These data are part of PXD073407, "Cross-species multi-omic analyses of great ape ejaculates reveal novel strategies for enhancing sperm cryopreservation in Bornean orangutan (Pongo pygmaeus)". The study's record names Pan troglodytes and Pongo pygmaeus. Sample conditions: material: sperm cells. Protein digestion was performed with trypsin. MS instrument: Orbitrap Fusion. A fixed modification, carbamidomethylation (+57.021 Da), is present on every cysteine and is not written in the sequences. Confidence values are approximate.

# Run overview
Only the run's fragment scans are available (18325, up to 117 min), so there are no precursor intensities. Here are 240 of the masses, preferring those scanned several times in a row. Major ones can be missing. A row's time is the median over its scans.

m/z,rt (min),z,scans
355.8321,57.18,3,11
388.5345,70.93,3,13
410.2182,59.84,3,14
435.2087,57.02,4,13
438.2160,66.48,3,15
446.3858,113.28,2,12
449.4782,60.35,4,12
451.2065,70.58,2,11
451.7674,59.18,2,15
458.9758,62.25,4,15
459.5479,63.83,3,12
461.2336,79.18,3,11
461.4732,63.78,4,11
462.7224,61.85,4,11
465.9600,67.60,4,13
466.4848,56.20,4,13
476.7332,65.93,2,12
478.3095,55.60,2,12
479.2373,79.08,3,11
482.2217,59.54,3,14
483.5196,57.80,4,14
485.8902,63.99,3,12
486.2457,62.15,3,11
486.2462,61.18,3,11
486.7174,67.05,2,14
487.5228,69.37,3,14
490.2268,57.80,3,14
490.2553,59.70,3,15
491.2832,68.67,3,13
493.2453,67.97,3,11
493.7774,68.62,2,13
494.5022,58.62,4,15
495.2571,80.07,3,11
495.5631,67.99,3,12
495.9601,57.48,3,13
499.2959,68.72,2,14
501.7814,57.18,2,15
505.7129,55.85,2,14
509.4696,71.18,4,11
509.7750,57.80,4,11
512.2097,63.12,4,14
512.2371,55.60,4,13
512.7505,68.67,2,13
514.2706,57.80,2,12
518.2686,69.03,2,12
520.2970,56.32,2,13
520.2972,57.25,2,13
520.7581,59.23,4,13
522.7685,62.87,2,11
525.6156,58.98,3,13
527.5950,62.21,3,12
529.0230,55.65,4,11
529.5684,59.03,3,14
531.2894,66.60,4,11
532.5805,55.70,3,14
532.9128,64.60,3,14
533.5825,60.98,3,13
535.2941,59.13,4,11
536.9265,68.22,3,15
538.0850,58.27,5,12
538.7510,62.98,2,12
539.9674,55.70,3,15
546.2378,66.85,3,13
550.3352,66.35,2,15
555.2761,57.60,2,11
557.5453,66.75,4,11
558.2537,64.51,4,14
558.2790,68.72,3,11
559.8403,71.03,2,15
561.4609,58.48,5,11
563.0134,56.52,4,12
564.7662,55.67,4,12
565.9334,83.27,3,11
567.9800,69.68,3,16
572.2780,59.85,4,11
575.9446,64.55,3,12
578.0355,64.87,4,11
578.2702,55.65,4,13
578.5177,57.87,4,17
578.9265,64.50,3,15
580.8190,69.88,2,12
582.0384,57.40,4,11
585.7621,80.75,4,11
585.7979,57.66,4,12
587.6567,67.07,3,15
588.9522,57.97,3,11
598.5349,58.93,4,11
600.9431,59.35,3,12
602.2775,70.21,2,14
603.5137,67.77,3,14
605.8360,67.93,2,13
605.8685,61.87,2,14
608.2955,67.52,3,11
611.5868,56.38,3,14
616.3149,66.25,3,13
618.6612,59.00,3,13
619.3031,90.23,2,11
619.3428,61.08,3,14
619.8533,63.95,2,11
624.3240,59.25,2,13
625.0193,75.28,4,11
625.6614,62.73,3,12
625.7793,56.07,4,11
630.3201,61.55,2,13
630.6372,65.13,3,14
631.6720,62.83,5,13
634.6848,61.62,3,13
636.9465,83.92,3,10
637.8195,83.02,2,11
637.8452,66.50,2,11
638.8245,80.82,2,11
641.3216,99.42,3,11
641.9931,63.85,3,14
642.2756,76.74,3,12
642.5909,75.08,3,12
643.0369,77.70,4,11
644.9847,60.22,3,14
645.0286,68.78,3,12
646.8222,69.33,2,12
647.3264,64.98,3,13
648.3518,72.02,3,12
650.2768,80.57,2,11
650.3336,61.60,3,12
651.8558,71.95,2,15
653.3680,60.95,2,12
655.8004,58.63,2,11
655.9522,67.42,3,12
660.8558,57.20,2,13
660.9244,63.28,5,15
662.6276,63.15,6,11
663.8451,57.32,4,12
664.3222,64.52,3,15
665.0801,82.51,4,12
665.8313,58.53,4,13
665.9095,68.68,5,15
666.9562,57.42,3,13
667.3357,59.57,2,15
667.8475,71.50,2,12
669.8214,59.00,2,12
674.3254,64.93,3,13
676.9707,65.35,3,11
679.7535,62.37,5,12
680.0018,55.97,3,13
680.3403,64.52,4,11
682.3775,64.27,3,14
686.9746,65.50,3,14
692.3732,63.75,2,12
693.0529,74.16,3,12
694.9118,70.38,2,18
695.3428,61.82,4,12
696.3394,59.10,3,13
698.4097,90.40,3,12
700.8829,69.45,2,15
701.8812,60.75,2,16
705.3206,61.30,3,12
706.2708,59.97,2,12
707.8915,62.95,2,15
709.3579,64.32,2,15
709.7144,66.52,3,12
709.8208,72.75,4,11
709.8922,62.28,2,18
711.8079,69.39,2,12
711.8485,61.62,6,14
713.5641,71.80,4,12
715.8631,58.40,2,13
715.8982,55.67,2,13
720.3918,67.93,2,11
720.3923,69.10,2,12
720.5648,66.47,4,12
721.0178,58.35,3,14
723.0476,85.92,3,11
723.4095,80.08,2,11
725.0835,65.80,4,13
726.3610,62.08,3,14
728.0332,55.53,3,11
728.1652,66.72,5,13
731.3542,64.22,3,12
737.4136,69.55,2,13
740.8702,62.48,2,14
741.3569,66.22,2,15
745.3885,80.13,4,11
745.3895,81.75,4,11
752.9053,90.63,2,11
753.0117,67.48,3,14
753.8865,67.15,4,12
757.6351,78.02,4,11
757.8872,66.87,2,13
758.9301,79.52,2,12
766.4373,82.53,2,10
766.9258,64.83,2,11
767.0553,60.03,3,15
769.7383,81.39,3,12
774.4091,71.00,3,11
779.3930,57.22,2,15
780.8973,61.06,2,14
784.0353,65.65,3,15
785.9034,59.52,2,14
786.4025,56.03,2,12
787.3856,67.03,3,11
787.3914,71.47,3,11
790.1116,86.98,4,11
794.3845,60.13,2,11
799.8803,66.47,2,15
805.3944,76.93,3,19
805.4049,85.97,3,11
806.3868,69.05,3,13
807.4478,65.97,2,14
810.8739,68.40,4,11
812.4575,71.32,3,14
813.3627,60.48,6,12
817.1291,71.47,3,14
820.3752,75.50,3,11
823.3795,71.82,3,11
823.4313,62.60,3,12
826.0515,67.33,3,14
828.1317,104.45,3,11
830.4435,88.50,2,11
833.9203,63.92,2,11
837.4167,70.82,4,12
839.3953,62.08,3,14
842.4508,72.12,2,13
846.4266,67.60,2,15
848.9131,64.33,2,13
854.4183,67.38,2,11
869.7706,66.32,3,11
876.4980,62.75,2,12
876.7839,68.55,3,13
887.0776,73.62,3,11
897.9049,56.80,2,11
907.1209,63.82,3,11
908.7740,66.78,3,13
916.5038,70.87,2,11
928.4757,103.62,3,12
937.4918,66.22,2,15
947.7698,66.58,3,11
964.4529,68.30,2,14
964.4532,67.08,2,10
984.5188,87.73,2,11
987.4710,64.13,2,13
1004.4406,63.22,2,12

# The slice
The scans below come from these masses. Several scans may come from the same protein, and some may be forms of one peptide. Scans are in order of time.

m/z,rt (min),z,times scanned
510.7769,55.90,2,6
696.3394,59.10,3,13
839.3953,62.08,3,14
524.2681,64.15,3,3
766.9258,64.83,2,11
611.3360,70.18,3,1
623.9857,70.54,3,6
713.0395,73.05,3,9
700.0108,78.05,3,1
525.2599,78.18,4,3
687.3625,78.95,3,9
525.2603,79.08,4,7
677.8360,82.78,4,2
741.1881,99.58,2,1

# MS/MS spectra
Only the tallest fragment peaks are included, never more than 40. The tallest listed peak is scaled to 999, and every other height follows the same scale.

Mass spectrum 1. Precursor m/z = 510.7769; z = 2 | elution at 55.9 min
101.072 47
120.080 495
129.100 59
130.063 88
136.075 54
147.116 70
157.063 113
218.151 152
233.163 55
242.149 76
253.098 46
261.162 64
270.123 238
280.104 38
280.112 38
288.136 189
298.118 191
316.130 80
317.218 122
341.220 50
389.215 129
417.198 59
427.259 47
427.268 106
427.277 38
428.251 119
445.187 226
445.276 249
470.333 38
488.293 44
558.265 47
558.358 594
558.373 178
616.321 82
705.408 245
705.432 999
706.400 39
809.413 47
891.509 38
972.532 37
Ions assigned: y6 at 705.432; y5 at 558.358; immonium F at 120.080; y4 at 445.276; b3-H2O at 445.187; b2-H2O at 298.118; a2 at 288.136; y2 at 218.151; y3 at 317.218; y4-NH3 at 428.251; y4-H2O at 427.268; b2 at 316.130; internal LQ at 242.149; y1 at 147.116; internal FL at 261.162; internal FL-CO at 233.163; internal LQV at 341.220; immonium Q at 101.072; b4-H2O at 558.265; y7 at 891.509
Best match: EWFLQVAK
Conf.: 99%
Also possible: nothing close
Source protein: Glucose-6-phosphate isomerase (GPI, A0A2I3TJX5)

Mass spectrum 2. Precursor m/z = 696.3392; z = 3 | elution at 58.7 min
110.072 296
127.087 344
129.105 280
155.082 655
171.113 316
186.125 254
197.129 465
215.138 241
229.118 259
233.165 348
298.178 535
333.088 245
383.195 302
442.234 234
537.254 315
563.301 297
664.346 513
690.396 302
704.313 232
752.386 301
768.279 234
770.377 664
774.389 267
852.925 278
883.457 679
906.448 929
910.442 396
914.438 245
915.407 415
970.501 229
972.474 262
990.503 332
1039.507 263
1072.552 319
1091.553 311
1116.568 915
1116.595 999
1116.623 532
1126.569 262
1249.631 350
Ions assigned: y10 at 1116.595; y8 at 906.448; b2 at 155.082; internal PIS at 298.178; y16 2+ at 910.442; a2 at 127.087; b4 at 383.195; y15 2+ at 852.925; internal DCG at 333.088
Best match: GPIDCGWGKPISESLESVR
Conf.: 90%
Also possible: nothing close
Source protein: SPACA1 isoform 3 (SPACA1, A0A6D2XH19)

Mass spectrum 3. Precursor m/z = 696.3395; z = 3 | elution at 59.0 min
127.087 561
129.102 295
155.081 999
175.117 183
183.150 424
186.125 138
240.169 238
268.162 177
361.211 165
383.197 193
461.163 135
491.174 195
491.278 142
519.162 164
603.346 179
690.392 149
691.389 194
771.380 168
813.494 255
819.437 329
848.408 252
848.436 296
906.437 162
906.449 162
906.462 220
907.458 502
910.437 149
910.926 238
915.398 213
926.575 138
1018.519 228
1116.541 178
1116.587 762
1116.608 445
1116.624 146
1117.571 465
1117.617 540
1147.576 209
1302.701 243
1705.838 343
The same precursor as scan 2 and at about the same time. The peaks in common include that scan's b2, b4, y8, y10 and y16 2+.
Ions assigned: b2 at 155.081; y10 at 1116.587; a2 at 127.087; y7 at 819.437; a3 at 240.169; b4 at 383.197; y1 at 175.117; y5 at 603.346; b3 at 268.162; internal DCGW at 519.162; y8 at 906.449; y16 2+ at 910.437
Best match: GPIDCGWGKPISESLESVR
Conf.: 90%
Also possible: nothing close
Source protein: SPACA1 isoform 3 (SPACA1, A0A6D2XH19)

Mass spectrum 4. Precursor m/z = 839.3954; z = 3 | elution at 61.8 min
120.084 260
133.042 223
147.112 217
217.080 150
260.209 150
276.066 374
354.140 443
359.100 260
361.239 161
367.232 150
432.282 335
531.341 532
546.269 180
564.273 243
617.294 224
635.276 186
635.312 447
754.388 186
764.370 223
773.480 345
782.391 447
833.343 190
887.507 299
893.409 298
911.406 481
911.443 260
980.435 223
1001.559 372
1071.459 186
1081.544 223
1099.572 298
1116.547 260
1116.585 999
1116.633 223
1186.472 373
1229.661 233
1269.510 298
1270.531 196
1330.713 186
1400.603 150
Ions assigned: y10 at 1116.585; y5 at 531.341; b6 at 635.312; b7 at 782.391; b3 at 354.140; internal CD at 276.066; b10 at 1186.472; y9 at 1001.559; y7 at 773.480; y4 at 432.282; y8 at 887.507; b8-H2O at 893.409; y10-NH3 at 1099.572; b11-H2O at 1269.510; immonium F at 120.084; b8 at 911.443; b5 at 564.273; y11 at 1229.661; b6-H2O at 617.294; immonium C(cam) at 133.042; b7-H2O at 764.370; y1 at 147.112; b11-H2O 2+ at 635.276; a7 at 754.388; b9 at 1071.459; y12 at 1330.713; b5-H2O at 546.269; y3 at 361.239; b12 at 1400.603; b2 at 217.080
Best match: ESHPLAFECDTLDNNEIVATIK
Conf.: 99%
Also possible: nothing close
Source protein: SPACA1 isoform 3 (SPACA1, A0A6D2XH19)

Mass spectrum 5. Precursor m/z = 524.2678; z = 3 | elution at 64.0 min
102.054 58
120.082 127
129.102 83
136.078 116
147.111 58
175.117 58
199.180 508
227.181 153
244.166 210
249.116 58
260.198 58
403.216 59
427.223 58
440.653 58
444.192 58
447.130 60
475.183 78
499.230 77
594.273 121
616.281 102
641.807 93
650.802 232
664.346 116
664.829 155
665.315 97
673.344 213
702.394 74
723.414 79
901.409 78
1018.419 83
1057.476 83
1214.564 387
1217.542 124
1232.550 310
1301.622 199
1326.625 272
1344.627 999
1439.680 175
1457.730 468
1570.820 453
Ions assigned: y11 at 1344.627; a2 at 199.180; y12 at 1457.730; b10 at 1214.564; y11-H2O at 1326.625; y2 at 244.166; b5 at 594.273; immonium Y at 136.078; y10 2+ at 616.281; y1-H2O at 129.102; immonium E at 102.054; y1 at 147.111
Best match: LILSENYLTELPK, carrying a calcium ion in place of two protons (+37.947 Da) at an undetermined site
Conf.: 90%
Also possible: nothing close
Source protein: LRRC37B isoform 1 (CK820_G0028539, A0A2J8LIS4)

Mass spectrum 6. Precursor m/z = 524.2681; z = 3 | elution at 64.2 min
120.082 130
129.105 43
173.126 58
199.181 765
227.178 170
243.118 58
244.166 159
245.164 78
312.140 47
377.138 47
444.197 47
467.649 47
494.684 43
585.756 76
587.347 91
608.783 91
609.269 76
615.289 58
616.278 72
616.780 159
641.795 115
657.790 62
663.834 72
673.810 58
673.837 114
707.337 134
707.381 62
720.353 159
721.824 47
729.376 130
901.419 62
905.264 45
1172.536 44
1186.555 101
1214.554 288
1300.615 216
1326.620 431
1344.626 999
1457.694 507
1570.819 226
The same precursor as scan 5 and at about the same time. The peaks in common include scan 5's b10, y2, y10 2+ and y11.
Ions assigned: y11 at 1344.626; a2 at 199.181; y12 at 1457.694; y11-H2O at 1326.620; b10 at 1214.554; b2 at 227.178; y12-H2O 2+ at 720.353; y2 at 244.166; y12 2+ at 729.376; y5 at 587.347; y10 2+ at 616.278
Best match: LILSENYLTELPK, carrying a calcium ion in place of two protons (+37.947 Da) at an undetermined site
Conf.: 90%
Also possible: nothing close
Source protein: LRRC37B isoform 1 (CK820_G0028539, A0A2J8LIS4)

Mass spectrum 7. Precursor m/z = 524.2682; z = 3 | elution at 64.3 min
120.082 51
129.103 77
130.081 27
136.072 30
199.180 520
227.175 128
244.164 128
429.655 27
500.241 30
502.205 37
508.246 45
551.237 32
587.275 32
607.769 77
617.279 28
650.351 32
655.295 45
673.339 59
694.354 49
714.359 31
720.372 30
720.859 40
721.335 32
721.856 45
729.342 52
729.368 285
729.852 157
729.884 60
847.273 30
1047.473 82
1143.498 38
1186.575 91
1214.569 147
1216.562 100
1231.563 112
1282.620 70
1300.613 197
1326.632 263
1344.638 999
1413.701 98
The same precursor as scan 6 and at about the same time. A modification may sit on another residue here, which would move the fragments between the two sites. The peaks in common include that scan's b2, b10, y2, y11 and y12 2+.
Ions assigned: y11 at 1344.638; a2 at 199.180; y12 2+ at 729.368; y11-H2O at 1326.632; b10 at 1214.569; b2 at 227.175; y2 at 244.164; y10 at 1231.563; a10 at 1186.575; y10-NH3 2+ at 607.769; y1-H2O at 129.103; y8 2+ at 508.246; y12-NH3 2+ at 720.859; y6-NH3 at 721.335; y6-H2O at 720.372
Best match: LILSENYLTELPK, carrying a calcium ion in place of two protons (+37.947 Da) at an undetermined site
Conf.: 90%
Also possible: nothing close
Source protein: LRRC37B isoform 1 (CK820_G0028539, A0A2J8LIS4)

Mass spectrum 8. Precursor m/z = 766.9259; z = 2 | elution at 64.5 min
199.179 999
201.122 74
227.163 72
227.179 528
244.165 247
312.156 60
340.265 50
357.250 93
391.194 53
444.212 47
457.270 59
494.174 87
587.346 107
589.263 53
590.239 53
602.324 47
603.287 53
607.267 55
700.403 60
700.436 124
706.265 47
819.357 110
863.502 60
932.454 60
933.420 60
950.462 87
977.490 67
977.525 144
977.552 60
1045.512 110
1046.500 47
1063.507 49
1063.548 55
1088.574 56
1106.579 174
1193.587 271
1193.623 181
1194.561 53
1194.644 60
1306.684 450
Relative to scan 6, this peptide measures about 37.95 Da lighter. The peaks in common include that scan's b2, y2 and y5. Shifted by that mass: scan 6's y11 to 1306.684.
Ions assigned: a2 at 199.179; b2 at 227.179; y11 at 1306.684; y2 at 244.165; y10 at 1193.623; y9 at 1106.579; y8 at 977.525; y6 at 700.436; y5 at 587.346; y3 at 357.250; y7 at 863.502; internal LTEL at 457.270; y9-H2O at 1088.574; b3 at 340.265; internal LSEN at 444.212
Best match: LILSENYLTELPK
Conf.: 99%
Also possible: nothing close
Source protein: LRRC37B isoform 1 (CK820_G0028539, A0A2J8LIS4)

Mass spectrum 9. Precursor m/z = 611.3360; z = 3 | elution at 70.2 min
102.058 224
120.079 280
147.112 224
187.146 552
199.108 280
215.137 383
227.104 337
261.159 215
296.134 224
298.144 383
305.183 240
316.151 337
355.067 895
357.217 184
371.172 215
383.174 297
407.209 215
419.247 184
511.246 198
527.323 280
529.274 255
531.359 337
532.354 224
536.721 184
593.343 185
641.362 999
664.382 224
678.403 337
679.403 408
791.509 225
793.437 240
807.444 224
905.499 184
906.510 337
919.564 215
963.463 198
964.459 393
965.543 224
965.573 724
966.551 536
Ions assigned: b6 at 641.362; y9 at 965.573; a2 at 187.146; b2 at 215.137; y5 at 531.359; immonium F at 120.079; b5 at 527.323; y3 at 305.183; y7 at 791.509; y1 at 147.112
Best match: TLAQLNPESSLFIIASK
Conf.: 99%
Also possible: nothing close
Source protein: Glucose-6-phosphate isomerase (GPI, A0A2I3TJX5)

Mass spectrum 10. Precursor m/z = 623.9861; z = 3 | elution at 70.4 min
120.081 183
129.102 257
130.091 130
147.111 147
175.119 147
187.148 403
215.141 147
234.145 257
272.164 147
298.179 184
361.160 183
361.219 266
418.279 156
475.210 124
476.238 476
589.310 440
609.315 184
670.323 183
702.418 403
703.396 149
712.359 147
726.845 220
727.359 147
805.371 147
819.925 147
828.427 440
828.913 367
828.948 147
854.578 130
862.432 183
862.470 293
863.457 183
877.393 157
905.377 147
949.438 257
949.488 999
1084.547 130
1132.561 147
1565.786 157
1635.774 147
Ions assigned: y15 2+ at 828.427; y1-H2O at 129.102; y2 at 234.145; immonium F at 120.081; b14 at 1565.786; y1 at 147.111; b2 at 215.141; y10 at 1132.561
Best match: TLAQLNPESSLFIIASK with a calcium ion in place of two protons (+37.947 Da) (unlocalised)
Conf.: 30%
Also possible: nothing close
Source protein: Glucose-6-phosphate isomerase (GPI, A0A2I3TJX5), if the peptide is right

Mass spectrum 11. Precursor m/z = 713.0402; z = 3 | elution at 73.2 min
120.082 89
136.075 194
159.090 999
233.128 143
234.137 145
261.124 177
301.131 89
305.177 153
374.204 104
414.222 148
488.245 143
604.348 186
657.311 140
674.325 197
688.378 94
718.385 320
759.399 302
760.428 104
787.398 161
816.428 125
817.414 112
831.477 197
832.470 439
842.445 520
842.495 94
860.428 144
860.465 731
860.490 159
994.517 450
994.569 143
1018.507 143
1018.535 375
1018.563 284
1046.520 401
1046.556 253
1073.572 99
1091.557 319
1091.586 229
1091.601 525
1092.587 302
Ions assigned: immonium W at 159.090; b8 at 860.465; b8-H2O at 842.445; y8 at 994.517; a8 at 832.470; y6 at 718.385; y9 M+1 at 1092.587; b9 at 1046.556; y9 at 1091.586; internal PYLNW at 674.325; y7 at 831.477; immonium Y at 136.075; y5 at 604.348; internal PY at 261.124; y3 at 305.177; b14 2+ at 860.428; internal PY-CO at 233.128; y9-H2O at 1073.572; b6 at 688.378; internal NW at 301.131
Best match: RPGIYTATWPYLNWIASK
Conf.: 99%
Also possible: nothing close
Source protein: Acrosin (A0A2I3SY85)

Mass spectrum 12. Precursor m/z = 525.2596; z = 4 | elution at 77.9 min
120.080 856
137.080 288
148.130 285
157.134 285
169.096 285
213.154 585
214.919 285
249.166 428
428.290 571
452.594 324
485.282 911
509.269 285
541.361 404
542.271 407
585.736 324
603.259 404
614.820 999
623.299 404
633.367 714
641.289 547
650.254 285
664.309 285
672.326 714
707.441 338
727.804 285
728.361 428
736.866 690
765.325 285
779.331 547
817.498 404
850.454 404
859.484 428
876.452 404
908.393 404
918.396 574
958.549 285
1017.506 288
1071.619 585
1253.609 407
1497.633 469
Ions assigned: y10 2+ at 614.820; immonium F at 120.080; y11 2+ at 672.326; y12 2+ at 736.866; y4 at 428.290; y5 at 541.361; b5-H2O at 509.269
Best match: NPLTTVEDPYLFELPALK, carrying a calcium ion in place of two protons (+37.947 Da) at an undetermined site
Conf.: 40%
Also possible: nothing close
Source protein: LRRC37B isoform 1 (CK820_G0028539, A0A2J8LIS4), if the peptide is right

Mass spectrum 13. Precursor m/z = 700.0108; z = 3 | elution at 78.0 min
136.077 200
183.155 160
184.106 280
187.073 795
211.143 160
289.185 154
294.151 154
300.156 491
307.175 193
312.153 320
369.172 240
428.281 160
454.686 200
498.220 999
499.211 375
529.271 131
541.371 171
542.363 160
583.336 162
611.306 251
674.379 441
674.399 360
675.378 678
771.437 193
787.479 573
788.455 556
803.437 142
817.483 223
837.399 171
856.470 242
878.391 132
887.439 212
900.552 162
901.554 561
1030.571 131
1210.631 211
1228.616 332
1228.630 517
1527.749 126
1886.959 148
Ions assigned: a2 at 184.106; y7 at 817.483; y15 2+ at 887.439; immonium Y at 136.077; b3-H2O at 307.175; y5 at 541.371; y4 at 428.281; y16 at 1886.959
Best match: NPLTTVEDPYLFELPALK + a calcium ion in place of two protons (+37.947 Da) (site open)
Conf.: 40%
Also possible: nothing close
Source protein: LRRC37B isoform 1 (CK820_G0028539, A0A2J8LIS4), if the peptide is right

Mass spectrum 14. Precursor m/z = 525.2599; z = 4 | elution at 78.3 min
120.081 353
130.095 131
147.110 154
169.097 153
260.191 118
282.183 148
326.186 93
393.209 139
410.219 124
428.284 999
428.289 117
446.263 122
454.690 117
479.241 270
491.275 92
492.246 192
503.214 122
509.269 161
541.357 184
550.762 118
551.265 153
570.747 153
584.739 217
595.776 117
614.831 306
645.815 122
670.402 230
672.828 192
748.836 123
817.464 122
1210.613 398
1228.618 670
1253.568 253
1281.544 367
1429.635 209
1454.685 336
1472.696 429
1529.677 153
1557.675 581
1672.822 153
Ions assigned: y4 at 428.284; b13 at 1557.675; y12 at 1472.696; b11 at 1281.544; immonium F at 120.081; y12-H2O at 1454.685; a11 at 1253.568; y6 at 670.402; b5-H2O at 509.269; y1 at 147.110; y14 at 1672.822; internal PA at 169.097; a13 at 1529.677; y7 at 817.464; y2 at 260.191
Best match: NPLTTVEDPYLFELPALK and a calcium ion in place of two protons (+37.947 Da), position not fixed by the fragments
Conf.: 40%
Also possible: nothing close
Source protein: LRRC37B isoform 1 (CK820_G0028539, A0A2J8LIS4), if the peptide is right

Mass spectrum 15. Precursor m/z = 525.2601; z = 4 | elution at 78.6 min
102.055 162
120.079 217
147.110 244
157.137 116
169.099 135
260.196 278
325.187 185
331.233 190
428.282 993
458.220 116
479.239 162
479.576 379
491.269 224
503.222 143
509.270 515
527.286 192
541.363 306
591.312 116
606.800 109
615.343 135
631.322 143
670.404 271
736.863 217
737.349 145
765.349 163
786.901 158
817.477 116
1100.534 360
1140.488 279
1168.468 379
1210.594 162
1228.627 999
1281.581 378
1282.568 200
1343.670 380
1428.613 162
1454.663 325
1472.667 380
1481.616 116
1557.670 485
Ions assigned: y4 at 428.282; b5-H2O at 509.270; b13 at 1557.670; y11 at 1343.670; y12 at 1472.667; b10 at 1168.468; b11 at 1281.581; y12-H2O at 1454.663; y5 at 541.363; a10 at 1140.488; y2 at 260.196; y6 at 670.404; y1 at 147.110; immonium F at 120.079; y12 2+ at 736.863; b5 at 527.286; y3 at 331.233; b3 at 325.187; immonium E at 102.055; b12 at 1428.613; y7 at 817.477
Best match: NPLTTVEDPYLFELPALK and a calcium ion in place of two protons (+37.947 Da), position not fixed by the fragments
Conf.: 90%
Also possible: nothing close
Source protein: LRRC37B isoform 1 (CK820_G0028539, A0A2J8LIS4)

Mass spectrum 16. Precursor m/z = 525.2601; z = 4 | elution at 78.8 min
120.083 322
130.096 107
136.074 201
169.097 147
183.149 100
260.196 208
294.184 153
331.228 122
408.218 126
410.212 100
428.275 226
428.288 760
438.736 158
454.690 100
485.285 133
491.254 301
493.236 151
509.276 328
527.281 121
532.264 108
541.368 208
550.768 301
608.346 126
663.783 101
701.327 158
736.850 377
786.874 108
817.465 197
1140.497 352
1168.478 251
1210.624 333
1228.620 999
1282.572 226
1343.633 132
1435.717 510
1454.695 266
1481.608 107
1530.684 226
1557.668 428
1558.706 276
Ions assigned: y4 at 428.288; b13 at 1557.668; y12 2+ at 736.850; b5-H2O at 509.276; y12-H2O at 1454.695; b10 at 1168.478; y2 at 260.196; y5 at 541.368; immonium Y at 136.074; internal PA at 169.097; b4-H2O at 408.218; y3 at 331.228; b5 at 527.281
Best match: NPLTTVEDPYLFELPALK with a calcium ion in place of two protons (+37.947 Da) (unlocalised)
Conf.: 40%
Also possible: nothing close
Source protein: LRRC37B isoform 1 (CK820_G0028539, A0A2J8LIS4), if the peptide is right

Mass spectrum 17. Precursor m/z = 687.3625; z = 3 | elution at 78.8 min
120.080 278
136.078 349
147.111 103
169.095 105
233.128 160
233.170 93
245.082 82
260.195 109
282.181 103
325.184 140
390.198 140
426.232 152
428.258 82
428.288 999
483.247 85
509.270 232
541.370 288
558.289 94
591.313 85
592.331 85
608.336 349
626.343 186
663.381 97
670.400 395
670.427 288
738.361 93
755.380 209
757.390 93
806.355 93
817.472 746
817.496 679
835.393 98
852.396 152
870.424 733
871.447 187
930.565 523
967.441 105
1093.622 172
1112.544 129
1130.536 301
Relative to scan 15, the neutral mass is about 37.95 Da lighter. Shared peaks include that scan's b3, y1, y2, y4, y5, y6 and y7. Shifted by that mass: scan 15's b10 to 1130.536.
Ions assigned: y4 at 428.288; y7 at 817.472; b8 at 870.424; y8 at 930.565; y6 at 670.400; b6-H2O at 608.336; immonium Y at 136.078; b10 at 1130.536; y5 at 541.370; immonium F at 120.080; b5-H2O at 509.270; b7 at 755.380; b6 at 626.343; y9 at 1093.622; b8-H2O at 852.396; b4 at 426.232; internal LFE at 390.198; b3 at 325.184; b10-H2O at 1112.544; y2 at 260.195; internal PA at 169.095; y1 at 147.111; internal LPA at 282.181; b7-NH3 at 738.361
Best match: NPLTTVEDPYLFELPALK
Conf.: 98%
Also possible: nothing close
Source protein: LRRC37B isoform 1 (CK820_G0028539, A0A2J8LIS4)

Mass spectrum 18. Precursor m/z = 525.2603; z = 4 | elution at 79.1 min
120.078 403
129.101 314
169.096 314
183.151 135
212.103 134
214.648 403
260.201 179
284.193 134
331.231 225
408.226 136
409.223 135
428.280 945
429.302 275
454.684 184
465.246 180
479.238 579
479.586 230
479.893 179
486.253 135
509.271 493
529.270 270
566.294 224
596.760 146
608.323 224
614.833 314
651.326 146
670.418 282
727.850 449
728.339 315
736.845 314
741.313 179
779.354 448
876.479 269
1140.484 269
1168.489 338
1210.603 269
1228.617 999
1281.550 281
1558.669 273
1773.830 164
Ions assigned: none made
Best match: unassigned

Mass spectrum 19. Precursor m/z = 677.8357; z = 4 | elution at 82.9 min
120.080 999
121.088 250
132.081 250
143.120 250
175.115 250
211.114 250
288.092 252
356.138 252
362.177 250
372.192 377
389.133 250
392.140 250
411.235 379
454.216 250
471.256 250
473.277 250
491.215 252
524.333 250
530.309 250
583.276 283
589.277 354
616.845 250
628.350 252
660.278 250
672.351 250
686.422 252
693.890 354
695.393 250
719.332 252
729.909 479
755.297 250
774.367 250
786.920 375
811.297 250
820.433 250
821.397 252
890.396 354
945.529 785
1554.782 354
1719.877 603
Ions assigned: immonium F at 120.080; y8 at 945.529; y16 at 1719.877; y15 2+ at 786.920; y13 2+ at 693.890; b8 at 890.396; internal VEDF at 491.215; y8 2+ at 473.277; y4 at 524.333
Best match: DGNLVEDFVFDAGVGDIGNHILHVR
Conf.: 90%
Also possible: nothing close
Source protein: L-2-hydroxyglutarate dehydrogenase, mitochondrial (L2HGDH, A0A2I3SKZ1)

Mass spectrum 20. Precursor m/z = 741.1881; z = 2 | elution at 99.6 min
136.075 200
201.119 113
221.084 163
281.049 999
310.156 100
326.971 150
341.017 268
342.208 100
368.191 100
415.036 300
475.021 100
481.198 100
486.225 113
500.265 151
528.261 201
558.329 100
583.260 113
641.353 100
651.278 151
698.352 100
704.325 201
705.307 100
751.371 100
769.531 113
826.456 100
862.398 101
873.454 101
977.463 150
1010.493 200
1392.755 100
Ions assigned: none made
Best match: unassigned

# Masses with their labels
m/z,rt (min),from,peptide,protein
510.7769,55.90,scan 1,EWFLQVAK,GPI
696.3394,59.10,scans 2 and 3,GPIDCGWGKPISESLESVR,SPACA1
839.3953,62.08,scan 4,ESHPLAFECDTLDNNEIVATIK,SPACA1
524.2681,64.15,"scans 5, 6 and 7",LILSENYLTELPK + a calcium ion in place of two protons (+37.947 Da) (site open),LRRC37B isoform 1 (A0A2J8LIS4)
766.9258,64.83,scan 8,LILSENYLTELPK,LRRC37B isoform 1 (A0A2J8LIS4)
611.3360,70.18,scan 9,TLAQLNPESSLFIIASK,GPI
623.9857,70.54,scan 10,"TLAQLNPESSLFIIASK, carrying a calcium ion in place of two protons (+37.947 Da) at an undetermined site (only a guess)","GPI, if the peptide is right"
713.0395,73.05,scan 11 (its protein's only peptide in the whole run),RPGIYTATWPYLNWIASK,Acrosin (A0A2I3SY85) (rests on one peptide)
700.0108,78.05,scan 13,"NPLTTVEDPYLFELPALK, carrying a calcium ion in place of two protons (+37.947 Da) at an undetermined site (only a guess)","LRRC37B isoform 1 (A0A2J8LIS4), if the peptide is right"
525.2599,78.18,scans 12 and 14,NPLTTVEDPYLFELPALK with a calcium ion in place of two protons (+37.947 Da) (unlocalised) (only a guess),"LRRC37B isoform 1 (A0A2J8LIS4), if the peptide is right"
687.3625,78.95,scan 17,NPLTTVEDPYLFELPALK,LRRC37B isoform 1 (A0A2J8LIS4)
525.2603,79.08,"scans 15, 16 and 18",NPLTTVEDPYLFELPALK + a calcium ion in place of two protons (+37.947 Da) (site open),LRRC37B isoform 1 (A0A2J8LIS4)
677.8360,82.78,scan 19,DGNLVEDFVFDAGVGDIGNHILHVR,L2HGDH
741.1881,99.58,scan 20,unknown,-

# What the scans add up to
- Scans 1 and 9: 2 peptides of Glucose-6-phosphate isomerase (GPI, A0A2I3TJX5). These scans cover residues 234-250 and 266-273 of its 597 residues. Scan 10 may belong here too.
- Scans 2, 3 and 4: 2 peptides of SPACA1 isoform 3 (SPACA1, A0A6D2XH19). These scans cover residues 117-135 and 175-196 of its 294 residues.
- Scans 5, 6, 7, 8, 15 and 17: 2 peptides of LRRC37B isoform 1 (CK820_G0028539, A0A2J8LIS4). These scans cover residues 611-623 and 691-708 of its 974 residues. Scans 12, 13, 14 and 16 may belong here too.